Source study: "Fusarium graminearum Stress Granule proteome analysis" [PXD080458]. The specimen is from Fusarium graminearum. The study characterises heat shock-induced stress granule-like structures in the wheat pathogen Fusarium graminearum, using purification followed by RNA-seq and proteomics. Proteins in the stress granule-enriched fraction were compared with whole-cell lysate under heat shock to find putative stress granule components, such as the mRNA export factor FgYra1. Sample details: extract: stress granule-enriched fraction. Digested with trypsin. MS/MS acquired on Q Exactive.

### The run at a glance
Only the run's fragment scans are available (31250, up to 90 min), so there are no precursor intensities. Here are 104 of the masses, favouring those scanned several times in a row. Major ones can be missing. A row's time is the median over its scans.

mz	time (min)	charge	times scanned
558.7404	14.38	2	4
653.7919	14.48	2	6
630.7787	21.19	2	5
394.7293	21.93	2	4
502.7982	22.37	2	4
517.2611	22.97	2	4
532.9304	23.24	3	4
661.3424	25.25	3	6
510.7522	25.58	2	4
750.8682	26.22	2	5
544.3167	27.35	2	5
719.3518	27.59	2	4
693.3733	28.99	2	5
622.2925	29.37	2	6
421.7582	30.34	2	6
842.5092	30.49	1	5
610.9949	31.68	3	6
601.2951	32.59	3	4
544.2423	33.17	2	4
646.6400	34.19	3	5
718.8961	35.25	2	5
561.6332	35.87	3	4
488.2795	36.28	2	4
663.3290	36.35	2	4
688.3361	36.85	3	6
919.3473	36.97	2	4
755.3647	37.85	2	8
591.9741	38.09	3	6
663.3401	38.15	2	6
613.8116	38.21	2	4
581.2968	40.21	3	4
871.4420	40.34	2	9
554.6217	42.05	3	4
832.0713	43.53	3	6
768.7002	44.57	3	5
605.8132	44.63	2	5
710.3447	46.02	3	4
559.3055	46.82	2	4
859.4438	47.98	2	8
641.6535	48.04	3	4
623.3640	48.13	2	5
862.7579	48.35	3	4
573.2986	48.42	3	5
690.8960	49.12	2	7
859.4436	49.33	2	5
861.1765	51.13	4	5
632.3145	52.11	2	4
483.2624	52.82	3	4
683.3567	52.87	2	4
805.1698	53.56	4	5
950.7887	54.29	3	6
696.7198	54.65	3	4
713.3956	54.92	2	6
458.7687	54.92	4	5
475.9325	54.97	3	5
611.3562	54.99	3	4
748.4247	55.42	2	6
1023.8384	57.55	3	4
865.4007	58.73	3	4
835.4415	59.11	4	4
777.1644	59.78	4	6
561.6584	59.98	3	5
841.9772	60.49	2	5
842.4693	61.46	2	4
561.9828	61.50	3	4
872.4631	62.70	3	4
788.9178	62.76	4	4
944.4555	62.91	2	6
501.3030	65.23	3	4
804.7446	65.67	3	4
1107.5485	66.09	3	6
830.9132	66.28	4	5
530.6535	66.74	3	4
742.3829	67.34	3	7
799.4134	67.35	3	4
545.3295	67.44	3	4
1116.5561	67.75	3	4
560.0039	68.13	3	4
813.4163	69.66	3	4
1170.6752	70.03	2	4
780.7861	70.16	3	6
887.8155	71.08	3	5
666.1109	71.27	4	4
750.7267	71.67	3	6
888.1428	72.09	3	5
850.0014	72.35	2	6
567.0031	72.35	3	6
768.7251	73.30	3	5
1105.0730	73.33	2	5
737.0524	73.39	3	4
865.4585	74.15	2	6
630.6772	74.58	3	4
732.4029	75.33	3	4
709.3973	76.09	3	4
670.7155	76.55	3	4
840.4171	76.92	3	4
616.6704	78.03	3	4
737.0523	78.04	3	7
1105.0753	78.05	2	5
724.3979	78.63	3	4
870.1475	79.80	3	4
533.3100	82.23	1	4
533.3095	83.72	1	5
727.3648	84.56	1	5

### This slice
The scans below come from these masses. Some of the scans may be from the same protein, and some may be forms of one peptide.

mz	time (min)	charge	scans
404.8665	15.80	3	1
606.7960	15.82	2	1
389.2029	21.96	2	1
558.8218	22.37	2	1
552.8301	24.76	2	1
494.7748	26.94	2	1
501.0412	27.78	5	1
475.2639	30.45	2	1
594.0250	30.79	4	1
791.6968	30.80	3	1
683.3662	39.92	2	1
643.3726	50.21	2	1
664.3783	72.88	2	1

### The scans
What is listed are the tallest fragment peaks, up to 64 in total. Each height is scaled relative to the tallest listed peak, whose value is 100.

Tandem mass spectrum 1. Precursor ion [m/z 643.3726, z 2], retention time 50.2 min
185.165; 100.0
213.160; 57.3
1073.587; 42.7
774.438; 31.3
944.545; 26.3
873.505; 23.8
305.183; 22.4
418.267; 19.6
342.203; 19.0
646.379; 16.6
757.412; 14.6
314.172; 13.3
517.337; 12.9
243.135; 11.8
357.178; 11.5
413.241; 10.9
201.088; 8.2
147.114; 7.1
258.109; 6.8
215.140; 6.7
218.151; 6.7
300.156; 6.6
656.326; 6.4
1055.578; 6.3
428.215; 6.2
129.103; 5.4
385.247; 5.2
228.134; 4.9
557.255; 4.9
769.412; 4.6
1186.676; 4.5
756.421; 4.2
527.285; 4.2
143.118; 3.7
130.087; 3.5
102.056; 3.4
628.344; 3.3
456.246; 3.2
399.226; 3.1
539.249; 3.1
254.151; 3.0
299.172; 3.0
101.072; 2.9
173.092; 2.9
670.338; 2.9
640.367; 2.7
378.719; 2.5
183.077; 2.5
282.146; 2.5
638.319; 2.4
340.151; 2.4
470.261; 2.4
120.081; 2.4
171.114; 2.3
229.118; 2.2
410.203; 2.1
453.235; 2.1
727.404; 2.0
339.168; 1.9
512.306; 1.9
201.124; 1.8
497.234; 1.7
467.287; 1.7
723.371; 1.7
Fragment ions:
y1 +K 147.11
y2 +A 218.15
y3 +S 305.18
y4 +L 418.27
y5 +V 517.34
y6 +E 646.38
y7 +Q 774.44
y8 +V 873.51
y9 +A 944.55
y10 +E 1073.59
y11 +L 1186.68
b2 +VL 213.16
b3 +E 342.20
b4 +A 413.24
b5 +V 512.31
b6 +Q 640.37
b7 +E 769.41
y1-H2O 129.10
y1-NH3 130.09
y2-NH3 201.12
y7-H2O 756.42
y7-NH3 757.41
y7-H2O++ 378.72
y10-H2O 1055.58
a2 185.17
a4 385.25
internal-AV-CO 143.12
internal-AV 171.11
internal-EA-CO 173.09
internal-EA-H2O 183.08
internal-EA 201.09
internal-LE-CO 215.14
internal-VQ 228.13
internal-EV 229.12
internal-LE 243.14
internal-QE 258.11
internal-EAV-H2O 282.15
internal-AVQ 299.17
internal-EAV 300.16
internal-LEA 314.17
internal-VQE-H2O 339.17
internal-VQE 357.18
internal-EAVQ 428.22
internal-VQEV 456.25
internal-QEVL 470.26
imm. Q 101.07
imm. E 102.06
Rank 1: VLEAVQEVLSAK 99%
Protein: 3'(2'),5'-bisphosphate nucleotidase (FUG_LOCUS187954, A0A2H3FHT7, Gibberella zeae)

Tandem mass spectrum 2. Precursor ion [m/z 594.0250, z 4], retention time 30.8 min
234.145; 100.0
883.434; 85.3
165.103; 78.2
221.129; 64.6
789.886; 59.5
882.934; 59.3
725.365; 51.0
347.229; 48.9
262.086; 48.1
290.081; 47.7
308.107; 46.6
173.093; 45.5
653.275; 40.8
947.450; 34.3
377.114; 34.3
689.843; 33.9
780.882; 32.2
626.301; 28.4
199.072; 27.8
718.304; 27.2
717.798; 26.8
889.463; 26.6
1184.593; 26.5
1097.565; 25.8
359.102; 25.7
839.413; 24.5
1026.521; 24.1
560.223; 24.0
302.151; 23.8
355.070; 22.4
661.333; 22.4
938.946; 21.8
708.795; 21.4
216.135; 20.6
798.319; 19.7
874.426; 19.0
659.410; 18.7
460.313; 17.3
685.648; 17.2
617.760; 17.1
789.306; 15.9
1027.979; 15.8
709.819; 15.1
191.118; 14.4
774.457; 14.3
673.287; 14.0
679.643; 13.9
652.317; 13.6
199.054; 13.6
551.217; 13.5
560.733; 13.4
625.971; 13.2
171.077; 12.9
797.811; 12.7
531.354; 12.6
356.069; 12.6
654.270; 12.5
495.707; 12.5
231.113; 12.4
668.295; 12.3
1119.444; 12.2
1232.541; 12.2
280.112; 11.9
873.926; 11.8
Fragment ions:
y2 +SK 234.15
y3 +I 347.23
y4 +L 460.31
y5 +A 531.35
y6 +Q 659.41
y8 +DD 889.46
y9 +H 1026.52
y10 +A 1097.57
y11 +S 1184.59
y12++ +H 661.33
y13++ +G 689.84
y14++ +A 725.37
y15++ +E 789.89
y16++ +V 839.41
y17++ +S 882.93
y18++ +E 947.45
b2 +AT 173.09
y2-H2O 216.14
y12-H2O++ 652.32
y15-H2O++ 780.88
y17-H2O++ 873.93
y17-NH3++ 874.43
y18-NH3++ 938.95
b3-H2O 302.15
internal-C(+57.02)E-CO 262.09
internal-FC(+57.02)-CO 280.11
internal-C(+57.02)E 290.08
internal-FC(+57.02) 308.11
internal-C(+57.02)ES-H2O 359.10
internal-C(+57.02)ES 377.11
y17++ M+1 883.43
Rank 1: ATFC(+57.02)ESVEAGHSAHDDQALISK 99%
Protein: 3'(2'),5'-bisphosphate nucleotidase (FUG_LOCUS187954, A0A2H3FHT7, Gibberella zeae)

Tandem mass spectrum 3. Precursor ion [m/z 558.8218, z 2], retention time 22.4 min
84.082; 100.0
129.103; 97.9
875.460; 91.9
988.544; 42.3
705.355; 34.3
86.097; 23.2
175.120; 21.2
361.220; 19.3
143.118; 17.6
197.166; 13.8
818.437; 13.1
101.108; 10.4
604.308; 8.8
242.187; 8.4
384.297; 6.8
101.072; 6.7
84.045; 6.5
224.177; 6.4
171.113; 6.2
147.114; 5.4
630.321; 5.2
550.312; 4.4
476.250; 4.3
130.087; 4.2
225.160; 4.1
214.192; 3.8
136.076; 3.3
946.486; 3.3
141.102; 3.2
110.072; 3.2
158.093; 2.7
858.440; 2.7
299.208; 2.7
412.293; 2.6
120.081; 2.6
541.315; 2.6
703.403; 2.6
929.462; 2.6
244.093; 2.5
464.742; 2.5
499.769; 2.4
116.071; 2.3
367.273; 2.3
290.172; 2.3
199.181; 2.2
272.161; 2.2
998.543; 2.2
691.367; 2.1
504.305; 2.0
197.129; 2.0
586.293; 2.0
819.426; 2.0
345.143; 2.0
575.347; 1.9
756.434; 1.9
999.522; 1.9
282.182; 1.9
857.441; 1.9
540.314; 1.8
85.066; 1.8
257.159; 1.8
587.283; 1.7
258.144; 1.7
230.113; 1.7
Fragment ions:
y1 +R 175.12
y3 +SV 361.22
y4 +D 476.25
y5 +Q 604.31
y6 +T 705.36
y7 +I 818.44
y8 +G 875.46
y9 +L 988.54
b2 +KL 242.19
b3 +G 299.21
b4 +I 412.29
b7 +TQD 756.43
y1-NH3 158.09
y2-NH3 257.16
y5-H2O 586.29
y5-NH3 587.28
y8-NH3 858.44
b2-H2O 224.18
b2-NH3 225.16
b3-NH3 282.18
a1 101.11
a2 214.19
a4 384.30
prec-NH3++ 550.31
internal-LG-CO 143.12
internal-LG 171.11
internal-TQ 230.11
internal-QD 244.09
internal-GIT 272.16
internal-TQD 345.14
imm. Q-NH3 84.05
imm. K-NH3 84.08
imm. L/I 86.10
imm. Q 101.07
Rank 1: KLGITQDSVR 99%
Protein: 3'(2'),5'-bisphosphate nucleotidase (FUG_LOCUS187954, A0A2H3FHT7, Gibberella zeae)

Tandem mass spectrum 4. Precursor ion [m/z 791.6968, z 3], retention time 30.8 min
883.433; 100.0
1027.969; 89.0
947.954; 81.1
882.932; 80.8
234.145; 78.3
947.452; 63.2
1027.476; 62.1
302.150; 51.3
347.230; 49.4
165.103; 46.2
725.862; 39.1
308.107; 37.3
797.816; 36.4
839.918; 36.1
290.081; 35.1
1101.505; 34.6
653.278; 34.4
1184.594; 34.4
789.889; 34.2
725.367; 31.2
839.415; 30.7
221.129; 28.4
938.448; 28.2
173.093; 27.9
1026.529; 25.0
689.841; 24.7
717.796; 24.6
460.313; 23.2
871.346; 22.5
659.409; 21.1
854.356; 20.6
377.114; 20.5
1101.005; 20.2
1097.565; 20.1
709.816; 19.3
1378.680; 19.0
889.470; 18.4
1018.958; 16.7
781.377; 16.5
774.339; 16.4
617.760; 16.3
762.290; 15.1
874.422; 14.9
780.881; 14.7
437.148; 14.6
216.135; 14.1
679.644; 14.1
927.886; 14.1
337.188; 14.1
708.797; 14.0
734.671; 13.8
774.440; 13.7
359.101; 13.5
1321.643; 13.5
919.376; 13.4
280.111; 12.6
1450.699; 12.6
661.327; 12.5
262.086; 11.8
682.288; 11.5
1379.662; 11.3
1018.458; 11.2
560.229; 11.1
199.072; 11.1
Same neutral mass as scan 2, in a different charge state and at about the same time. Shared peaks include that scan's y11, y12++, y13++, y14++, y15++, y16++, y17++ and y18++.
Fragment ions:
y2 +SK 234.15
y3 +I 347.23
y4 +L 460.31
y6 +QA 659.41
y7 +D 774.44
y8 +D 889.47
y9 +H 1026.53
y10 +A 1097.57
y11 +S 1184.59
y12 +H 1321.64
y12++ 661.33
y13 +G 1378.68
y13++ 689.84
y14++ +A 725.37
y15++ +E 789.89
y16++ +V 839.42
y17++ +S 882.93
y18++ +E 947.45
y19++ +C(+57.02) 1027.48
y20++ +F 1101.01
b2 +AT 173.09
y2-H2O 216.14
y15-H2O++ 780.88
y15-NH3++ 781.38
y17-NH3++ 874.42
y18-H2O++ 938.45
y19-H2O++ 1018.46
y19-NH3++ 1018.96
b3-H2O 302.15
internal-C(+57.02)E-CO 262.09
internal-FC(+57.02)-CO 280.11
internal-C(+57.02)E 290.08
internal-FC(+57.02) 308.11
internal-C(+57.02)ES-H2O 359.10
internal-C(+57.02)ES 377.11
internal-FC(+57.02)E 437.15
y14++ M+1 725.86
y16++ M+1 839.92
y17++ M+1 883.43
y18++ M+1 947.95
y19++ M+1 1027.97
y20++ M+1 1101.51
Rank 1: ATFC(+57.02)ESVEAGHSAHDDQALISK 99%
Protein: 3'(2'),5'-bisphosphate nucleotidase (FUG_LOCUS187954, A0A2H3FHT7, Gibberella zeae)

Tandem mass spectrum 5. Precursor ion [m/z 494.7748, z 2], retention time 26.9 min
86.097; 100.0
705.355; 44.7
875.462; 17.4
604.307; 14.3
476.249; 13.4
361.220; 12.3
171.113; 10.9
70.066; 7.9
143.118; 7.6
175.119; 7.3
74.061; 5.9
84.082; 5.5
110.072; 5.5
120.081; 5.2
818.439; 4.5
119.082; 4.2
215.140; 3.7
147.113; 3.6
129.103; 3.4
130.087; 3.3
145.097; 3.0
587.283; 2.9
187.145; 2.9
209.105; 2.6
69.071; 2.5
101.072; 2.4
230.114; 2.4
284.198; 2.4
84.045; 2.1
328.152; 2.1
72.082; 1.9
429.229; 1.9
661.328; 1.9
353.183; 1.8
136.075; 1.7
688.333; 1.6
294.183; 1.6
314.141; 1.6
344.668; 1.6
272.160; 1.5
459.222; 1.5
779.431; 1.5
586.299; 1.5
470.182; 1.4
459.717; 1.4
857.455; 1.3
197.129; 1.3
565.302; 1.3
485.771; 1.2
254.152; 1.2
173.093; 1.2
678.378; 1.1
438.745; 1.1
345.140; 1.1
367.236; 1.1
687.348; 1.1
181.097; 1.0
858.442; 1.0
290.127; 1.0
Compared with scan 3, this peptide measures about 128.09 Da lighter. Recurring here: scan 3's y1, y3, y4, y5, y6, y7 and y8. Shifted by that mass: that scan's b3 to 171.11 (b2 here), b4 to 284.20 (b3 here).
Fragment ions:
y1 +R 175.12
y3 +SV 361.22
y4 +D 476.25
y5 +Q 604.31
y6 +T 705.36
y6++ 353.18
y7 +I 818.44
y8 +G 875.46
b2 +LG 171.11
b3 +I 284.20
y4-NH3 459.22
y4-NH3++ 230.11
y5-H2O 586.30
y5-NH3 587.28
y6-H2O 687.35
y6-NH3 688.33
y6-NH3++ 344.67
y8-H2O 857.46
y8-NH3 858.44
y8-H2O++ 429.23
b4-H2O 367.24
a2 143.12
prec-H2O++ 485.77
internal-IT-CO 187.15
internal-IT-H2O 197.13
internal-IT 215.14
internal-GIT-H2O 254.15
internal-GIT 272.16
internal-TQD 345.14
imm. V 72.08
imm. T 74.06
imm. Q-NH3 84.05
imm. L/I 86.10
imm. Q 101.07
Rank 1: LGITQDSVR 99%
Protein: 3'(2'),5'-bisphosphate nucleotidase (FUG_LOCUS187954, A0A2H3FHT7, Gibberella zeae)

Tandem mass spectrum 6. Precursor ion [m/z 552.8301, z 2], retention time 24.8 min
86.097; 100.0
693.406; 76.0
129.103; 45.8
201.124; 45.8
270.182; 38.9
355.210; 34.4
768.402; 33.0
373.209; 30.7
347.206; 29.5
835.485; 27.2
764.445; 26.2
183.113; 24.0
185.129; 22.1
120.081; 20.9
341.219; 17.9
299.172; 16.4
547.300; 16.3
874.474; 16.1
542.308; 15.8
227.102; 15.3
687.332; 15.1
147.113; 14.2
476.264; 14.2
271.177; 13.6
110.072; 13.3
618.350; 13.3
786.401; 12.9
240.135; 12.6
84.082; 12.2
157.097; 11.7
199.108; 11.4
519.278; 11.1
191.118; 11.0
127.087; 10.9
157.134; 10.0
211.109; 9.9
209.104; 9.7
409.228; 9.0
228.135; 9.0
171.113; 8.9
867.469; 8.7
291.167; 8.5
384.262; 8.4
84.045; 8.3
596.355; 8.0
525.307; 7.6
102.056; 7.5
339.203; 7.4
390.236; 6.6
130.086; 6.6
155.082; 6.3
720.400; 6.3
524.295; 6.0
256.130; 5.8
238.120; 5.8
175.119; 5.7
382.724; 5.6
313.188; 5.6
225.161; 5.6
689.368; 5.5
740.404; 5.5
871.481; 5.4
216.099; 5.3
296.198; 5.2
Fragment ions:
y1 +K 147.11
y3 +HA 355.21
y6 +AAV 596.36
y7 +P 693.41
y7++ 347.21
y8 +A 764.45
y8++ 382.72
y9 +A 835.49
b2 +GV 157.10
b3 +I 270.18
b4 +A 341.22
y1-NH3 130.09
y2-NH3 201.12
a2 129.10
internal-IA-CO 157.13
internal-AV 171.11
internal-IA 185.13
internal-HA 209.10
internal-AAP 240.14
internal-PAAV 339.20
internal-PAAVH 476.26
internal-PAAVHA 547.30
imm. K-NH3 84.08
imm. L/I 86.10
imm. H 110.07
Rank 1: GVIAAPAAVHAK 99%
Protein: 3'(2'),5'-bisphosphate nucleotidase (FUG_LOCUS187954, A0A2H3FHT7, Gibberella zeae)
Probable co-eluting peptide: RQLGSPEVVAQDPEK (3+), giving y3 373.21, b5 542.31, y6 687.33, b7 768.40, y7 786.40, b8 867.47

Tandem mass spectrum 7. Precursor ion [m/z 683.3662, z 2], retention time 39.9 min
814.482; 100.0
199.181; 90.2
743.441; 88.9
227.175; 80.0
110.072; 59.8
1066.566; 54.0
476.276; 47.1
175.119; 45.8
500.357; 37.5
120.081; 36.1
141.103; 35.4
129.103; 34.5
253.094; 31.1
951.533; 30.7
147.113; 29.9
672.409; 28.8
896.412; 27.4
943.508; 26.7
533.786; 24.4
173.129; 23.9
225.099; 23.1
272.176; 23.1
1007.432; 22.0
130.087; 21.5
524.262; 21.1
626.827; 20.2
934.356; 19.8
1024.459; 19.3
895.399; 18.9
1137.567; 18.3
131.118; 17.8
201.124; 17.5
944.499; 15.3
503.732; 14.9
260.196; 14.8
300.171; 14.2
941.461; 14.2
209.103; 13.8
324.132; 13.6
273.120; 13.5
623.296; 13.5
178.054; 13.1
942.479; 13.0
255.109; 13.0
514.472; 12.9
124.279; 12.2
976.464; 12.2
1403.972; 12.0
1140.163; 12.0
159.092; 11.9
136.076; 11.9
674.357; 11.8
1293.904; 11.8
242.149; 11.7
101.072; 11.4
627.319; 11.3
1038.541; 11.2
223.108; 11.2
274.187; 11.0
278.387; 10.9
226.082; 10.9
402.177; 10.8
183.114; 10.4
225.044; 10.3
Fragment ions:
y1 +R 175.12
y2 +V 274.19
y4 +LI 500.36
y6 +GD 672.41
y7 +A 743.44
y8 +A 814.48
y9 +H 951.53
y9++ 476.28
y10 +D 1066.57
y10++ 533.79
y11++ +W 626.83
b2 +IW 300.17
b5 +DHA 623.30
a2 272.18
prec-H2O++ 674.36
internal-DHA 324.13
imm. H 110.07
imm. W 159.09
Rank 1: IWDHAAGDLIVR 99%
Protein: 3'(2'),5'-bisphosphate nucleotidase (FUG_LOCUS187954, A0A2H3FHT7, Gibberella zeae)

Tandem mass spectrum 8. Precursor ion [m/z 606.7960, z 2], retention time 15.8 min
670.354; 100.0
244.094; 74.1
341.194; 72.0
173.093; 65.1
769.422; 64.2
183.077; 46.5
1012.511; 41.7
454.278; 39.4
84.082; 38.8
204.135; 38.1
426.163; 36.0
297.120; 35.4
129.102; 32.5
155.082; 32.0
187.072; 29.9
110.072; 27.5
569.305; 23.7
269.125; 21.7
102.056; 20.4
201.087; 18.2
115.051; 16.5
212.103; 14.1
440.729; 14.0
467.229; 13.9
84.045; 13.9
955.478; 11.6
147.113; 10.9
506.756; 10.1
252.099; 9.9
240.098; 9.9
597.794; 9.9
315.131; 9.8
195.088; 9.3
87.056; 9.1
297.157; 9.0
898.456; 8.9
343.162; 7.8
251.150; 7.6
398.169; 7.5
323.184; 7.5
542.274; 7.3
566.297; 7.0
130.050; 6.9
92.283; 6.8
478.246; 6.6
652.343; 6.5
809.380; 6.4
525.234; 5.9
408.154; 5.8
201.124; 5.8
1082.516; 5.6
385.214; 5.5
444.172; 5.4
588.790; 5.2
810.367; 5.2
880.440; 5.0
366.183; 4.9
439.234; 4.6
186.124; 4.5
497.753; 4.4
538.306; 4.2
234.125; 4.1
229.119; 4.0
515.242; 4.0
Fragment ions:
y1 +K 147.11
y2 +G 204.14
y3 +H 341.19
y4 +I 454.28
y5 +D 569.31
y6 +T 670.35
y7 +V 769.42
y7++ 385.21
y8 +E 898.46
y9 +G 955.48
y9++ 478.25
y10 +G 1012.51
y10++ 506.76
y11++ +A 542.27
b2 +EA 201.09
b4 +GG 315.13
b5 +E 444.17
y1-H2O 129.10
y2-H2O 186.12
y3-H2O 323.18
y6-H2O 652.34
y8-H2O++ 440.73
y10-H2O++ 497.75
b2-H2O 183.08
b3-H2O 240.10
b4-H2O 297.12
b5-H2O 426.16
b6-H2O 525.23
a1 102.06
a2 173.09
prec-H2O++ 597.79
internal-GG-CO 87.06
internal-GG 115.05
internal-GE 187.07
internal-HG 195.09
internal-VT 201.12
internal-EV 229.12
internal-GGE 244.09
internal-IH 251.15
internal-GGEV 343.16
internal-TDIH 467.23
imm. E-H2O 84.05
imm. K-NH3 84.08
imm. H 110.07
Rank 1: EAGGEVTDIHGK 99%
Protein: 3'(2'),5'-bisphosphate nucleotidase (FUG_LOCUS187954, A0A2H3FHT7, Gibberella zeae)

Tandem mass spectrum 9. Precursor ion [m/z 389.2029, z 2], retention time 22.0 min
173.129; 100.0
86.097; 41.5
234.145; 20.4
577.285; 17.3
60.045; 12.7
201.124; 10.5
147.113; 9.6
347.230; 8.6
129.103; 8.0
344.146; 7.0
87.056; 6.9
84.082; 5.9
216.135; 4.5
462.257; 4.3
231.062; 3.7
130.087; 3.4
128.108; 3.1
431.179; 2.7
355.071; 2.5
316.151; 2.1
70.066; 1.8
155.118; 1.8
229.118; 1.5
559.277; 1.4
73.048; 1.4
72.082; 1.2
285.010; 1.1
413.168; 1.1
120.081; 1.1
Fragment ions:
y1 +K 147.11
y2 +S 234.15
y3 +L 347.23
y4 +D 462.26
y5 +D 577.29
b2 +SL 201.12
b3 +D 316.15
b4 +D 431.18
y1-H2O 129.10
y1-NH3 130.09
y2-H2O 216.14
y5-H2O 559.28
b4-H2O 413.17
a1 60.05
a2 173.13
internal-LD 229.12
internal-DD 231.06
internal-LDD 344.15
imm. K-NH3 84.08
imm. L/I 86.10
Rank 1: SLDDLSK 99%
Protein: 3'(2'),5'-bisphosphate nucleotidase (FUG_LOCUS187954, A0A2H3FHT7, Gibberella zeae)

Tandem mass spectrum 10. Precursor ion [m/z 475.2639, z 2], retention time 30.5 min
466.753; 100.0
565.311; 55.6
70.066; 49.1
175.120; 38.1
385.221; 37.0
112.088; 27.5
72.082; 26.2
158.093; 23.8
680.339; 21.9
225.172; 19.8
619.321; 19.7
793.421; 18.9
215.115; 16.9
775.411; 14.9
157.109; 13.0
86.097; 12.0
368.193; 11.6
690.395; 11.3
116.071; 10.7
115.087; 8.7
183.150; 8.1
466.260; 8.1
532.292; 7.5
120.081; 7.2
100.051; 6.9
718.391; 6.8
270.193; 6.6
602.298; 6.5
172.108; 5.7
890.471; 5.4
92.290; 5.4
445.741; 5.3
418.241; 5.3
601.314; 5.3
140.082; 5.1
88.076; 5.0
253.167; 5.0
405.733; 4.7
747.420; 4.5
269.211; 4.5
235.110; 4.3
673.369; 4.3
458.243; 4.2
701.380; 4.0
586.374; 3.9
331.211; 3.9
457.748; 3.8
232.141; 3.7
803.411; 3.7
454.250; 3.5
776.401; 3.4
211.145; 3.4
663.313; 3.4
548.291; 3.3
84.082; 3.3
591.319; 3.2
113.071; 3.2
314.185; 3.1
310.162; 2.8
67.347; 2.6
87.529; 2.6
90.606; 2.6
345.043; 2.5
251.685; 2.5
Fragment ions:
y1 +R 175.12
y2 +G 232.14
y3 +V 331.21
y4 +S 418.24
y5 +F 565.31
y6 +D 680.34
y7 +L 793.42
b2 +RL 270.19
b3 +D 385.22
b4 +F 532.29
b5 +S 619.32
b5++ 310.16
b6 +V 718.39
b7 +G 775.41
y1-H2O 157.11
y1-NH3 158.09
y2-NH3 215.12
y3-NH3 314.19
y6-NH3 663.31
y7-NH3 776.40
b2-NH3 253.17
b3-NH3 368.19
b5-H2O 601.31
b5-NH3 602.30
a6 690.40
a7 747.42
prec-H2O++ 466.26
prec-NH3++ 466.75
internal-FS 235.11
imm. V 72.08
imm. L/I 86.10
imm. R-NH3 112.09
imm. F 120.08
Rank 1: RLDFSVGR 99%
Protein: 3'(2'),5'-bisphosphate nucleotidase (FUG_LOCUS187954, A0A2H3FHT7, Gibberella zeae)

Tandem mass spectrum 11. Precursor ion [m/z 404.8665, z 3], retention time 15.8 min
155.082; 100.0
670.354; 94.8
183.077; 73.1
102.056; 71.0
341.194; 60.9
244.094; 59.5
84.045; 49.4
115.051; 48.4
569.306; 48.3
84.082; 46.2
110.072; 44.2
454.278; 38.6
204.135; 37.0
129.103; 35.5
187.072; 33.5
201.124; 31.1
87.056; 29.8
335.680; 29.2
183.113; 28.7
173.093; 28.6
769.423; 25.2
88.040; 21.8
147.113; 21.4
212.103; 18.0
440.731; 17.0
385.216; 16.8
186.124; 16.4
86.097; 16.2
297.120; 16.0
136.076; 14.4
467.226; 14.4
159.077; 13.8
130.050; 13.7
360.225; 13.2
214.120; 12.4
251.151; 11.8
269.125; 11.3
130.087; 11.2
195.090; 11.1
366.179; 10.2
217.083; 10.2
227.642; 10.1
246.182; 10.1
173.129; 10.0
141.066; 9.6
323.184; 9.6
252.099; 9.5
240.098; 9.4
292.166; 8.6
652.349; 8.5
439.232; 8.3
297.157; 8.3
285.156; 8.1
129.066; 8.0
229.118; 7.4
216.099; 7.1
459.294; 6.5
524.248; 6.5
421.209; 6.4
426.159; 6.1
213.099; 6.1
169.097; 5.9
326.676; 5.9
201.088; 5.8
The same neutral mass as scan 8, in a different charge state and at about the same time. Recurring here: that scan's y1, y2, y3, y4, y5, y6, y7 and y7++.
Fragment ions:
y1 +K 147.11
y2 +G 204.14
y3 +H 341.19
y4 +I 454.28
y4++ 227.64
y5 +D 569.31
y5++ 285.16
y6 +T 670.35
y6++ 335.68
y7 +V 769.42
y7++ 385.22
b2 +EA 201.09
y1-H2O 129.10
y1-NH3 130.09
y2-H2O 186.12
y3-H2O 323.18
y6-H2O 652.35
y6-H2O++ 326.68
y8-H2O++ 440.73
b2-H2O 183.08
b3-H2O 240.10
b4-H2O 297.12
b5-H2O 426.16
a1 102.06
a2 173.09
internal-GG-CO 87.06
internal-GG 115.05
internal-AG 129.07
internal-GE-CO 159.08
internal-VT-CO 173.13
internal-VT-H2O 183.11
internal-GE 187.07
internal-HG 195.09
internal-VT 201.12
internal-TD 217.08
internal-EV 229.12
internal-GGE 244.09
internal-IH 251.15
internal-DIH 366.18
internal-TDIH 467.23
imm. E-H2O 84.05
imm. K-NH3 84.08
imm. L/I 86.10
imm. D 88.04
imm. H 110.07
Rank 1: EAGGEVTDIHGK 99%
Protein: 3'(2'),5'-bisphosphate nucleotidase (FUG_LOCUS187954, A0A2H3FHT7, Gibberella zeae)

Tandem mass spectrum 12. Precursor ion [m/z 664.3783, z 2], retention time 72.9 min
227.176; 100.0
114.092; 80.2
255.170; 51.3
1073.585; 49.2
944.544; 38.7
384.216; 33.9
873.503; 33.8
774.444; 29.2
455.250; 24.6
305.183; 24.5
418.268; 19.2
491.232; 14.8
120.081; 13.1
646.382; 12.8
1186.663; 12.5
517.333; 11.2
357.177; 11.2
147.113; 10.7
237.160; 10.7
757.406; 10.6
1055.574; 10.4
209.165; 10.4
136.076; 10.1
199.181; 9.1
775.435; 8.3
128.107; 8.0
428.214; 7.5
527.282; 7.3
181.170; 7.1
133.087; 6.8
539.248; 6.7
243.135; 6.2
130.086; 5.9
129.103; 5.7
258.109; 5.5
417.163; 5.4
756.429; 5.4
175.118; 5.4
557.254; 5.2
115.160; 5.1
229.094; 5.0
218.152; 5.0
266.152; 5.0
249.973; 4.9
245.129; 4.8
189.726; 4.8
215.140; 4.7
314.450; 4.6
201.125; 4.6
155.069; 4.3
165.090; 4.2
Relative to scan 1, the neutral mass is about 42.01 Da heavier. Recurring here: that scan's y4, y5, y6, y7, y8, y9, y10 and y11. Shifted by that mass: that scan's b2 to 255.17, b3 to 384.22, b4 to 455.25.
Fragment ions:
y1 +K 147.11
y2 +A 218.15
y3 +S 305.18
y4 +L 418.27
y5 +V 517.33
y6 +E 646.38
y7 +Q 774.44
y8 +V 873.50
y9 +A 944.54
y10 +E 1073.59
y11 +L 1186.66
b2 +(+42.01)-VL 255.17
b3 +E 384.22
b4 +A 455.25
y1-H2O 129.10
y1-NH3 130.09
y2-NH3 201.13
y7-H2O 756.43
y7-NH3 757.41
y10-H2O 1055.57
b2-H2O 237.16
a1 114.09
a2 227.18
internal-LE-CO 215.14
internal-LE 243.14
internal-QE 258.11
internal-VQE 357.18
internal-EAVQ 428.21
Rank 1: (+42.01)-VLEAVQEVLSAK 75%
Protein: 3'(2'),5'-bisphosphate nucleotidase (FUG_LOCUS187954, A0A2H3FHT7, Gibberella zeae), if the peptide is right

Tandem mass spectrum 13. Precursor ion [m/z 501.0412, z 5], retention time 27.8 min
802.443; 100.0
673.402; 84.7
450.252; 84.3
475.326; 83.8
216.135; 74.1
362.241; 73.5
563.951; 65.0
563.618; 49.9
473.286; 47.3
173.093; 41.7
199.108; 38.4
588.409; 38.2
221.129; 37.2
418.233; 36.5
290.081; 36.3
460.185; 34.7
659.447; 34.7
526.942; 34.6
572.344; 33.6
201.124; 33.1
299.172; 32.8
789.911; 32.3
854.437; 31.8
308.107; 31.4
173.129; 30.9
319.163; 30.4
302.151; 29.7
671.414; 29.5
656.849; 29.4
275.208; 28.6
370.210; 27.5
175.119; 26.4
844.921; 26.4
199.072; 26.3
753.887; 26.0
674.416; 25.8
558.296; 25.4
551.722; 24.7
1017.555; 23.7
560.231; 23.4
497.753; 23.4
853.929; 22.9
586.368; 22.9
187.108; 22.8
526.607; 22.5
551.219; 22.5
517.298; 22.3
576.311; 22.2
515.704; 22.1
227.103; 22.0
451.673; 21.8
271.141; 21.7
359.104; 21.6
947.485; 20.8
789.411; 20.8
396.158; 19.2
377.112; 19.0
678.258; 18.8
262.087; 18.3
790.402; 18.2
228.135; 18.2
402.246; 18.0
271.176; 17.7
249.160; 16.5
Relative to scan 2, the neutral mass is about 128.10 Da heavier. Recurring here: that scan's b2. Shifted by that mass: that scan's y2 to 362.24 (y3 here), y3 to 475.33 (y4 here), y4 to 588.41 (y5 here), y5 to 659.45 (y6 here), y8 to 1017.56 (y9 here).
Fragment ions:
y2 +KK 275.21
y3 +S 362.24
y4 +I 475.33
y5 +L 588.41
y6 +A 659.45
y9 +DDQ 1017.56
y12++ +SAH 656.85
y14++ +GH 753.89
y15++ +A 789.41
y15+++ 526.61
y16++ +E 853.93
b2 +AT 173.09
y16-H2O++ 844.92
b3-H2O 302.15
b6-H2O 678.26
internal-C(+57.02)ES-H2O 359.10
internal-C(+57.02)ES 377.11
y15+++ M+1 526.94
y15++ M+1 789.91
y16++ M+1 854.44
Rank 1: ATFC(+57.02)ESVEAGHSAHDDQALISKK 99%
Protein: 3'(2'),5'-bisphosphate nucleotidase (FUG_LOCUS187954, A0A2H3FHT7, Gibberella zeae)

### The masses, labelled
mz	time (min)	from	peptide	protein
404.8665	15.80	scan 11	EAGGEVTDIHGK	3'(2'),5'-bisphosphate nucleotidase (A0A2H3FHT7)
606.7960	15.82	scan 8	EAGGEVTDIHGK	3'(2'),5'-bisphosphate nucleotidase (A0A2H3FHT7)
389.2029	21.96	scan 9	SLDDLSK	3'(2'),5'-bisphosphate nucleotidase (A0A2H3FHT7)
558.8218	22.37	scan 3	KLGITQDSVR	3'(2'),5'-bisphosphate nucleotidase (A0A2H3FHT7)
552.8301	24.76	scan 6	GVIAAPAAVHAK	3'(2'),5'-bisphosphate nucleotidase (A0A2H3FHT7)
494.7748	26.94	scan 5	LGITQDSVR	3'(2'),5'-bisphosphate nucleotidase (A0A2H3FHT7)
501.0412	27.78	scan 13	ATFC(+57.02)ESVEAGHSAHDDQALISKK	3'(2'),5'-bisphosphate nucleotidase (A0A2H3FHT7)
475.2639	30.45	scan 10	RLDFSVGR	3'(2'),5'-bisphosphate nucleotidase (A0A2H3FHT7)
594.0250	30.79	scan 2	ATFC(+57.02)ESVEAGHSAHDDQALISK	3'(2'),5'-bisphosphate nucleotidase (A0A2H3FHT7)
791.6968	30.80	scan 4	ATFC(+57.02)ESVEAGHSAHDDQALISK	3'(2'),5'-bisphosphate nucleotidase (A0A2H3FHT7)
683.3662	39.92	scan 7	IWDHAAGDLIVR	3'(2'),5'-bisphosphate nucleotidase (A0A2H3FHT7)
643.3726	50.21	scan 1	VLEAVQEVLSAK	3'(2'),5'-bisphosphate nucleotidase (A0A2H3FHT7)
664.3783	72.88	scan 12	(+42.01)-VLEAVQEVLSAK (uncertain)	3'(2'),5'-bisphosphate nucleotidase (A0A2H3FHT7), if the peptide is right

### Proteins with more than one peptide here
- Scans 1, 2, 3, 4, 5, 6, 7, 8, 9, 10, 11 and 13: 10 peptides of 3'(2'),5'-bisphosphate nucleotidase (FUG_LOCUS187954, A0A2H3FHT7, Gibberella zeae). These scans cover residues 225-263, 294-325 and 332-355 of its 357 residues. Scan 12 may belong here too.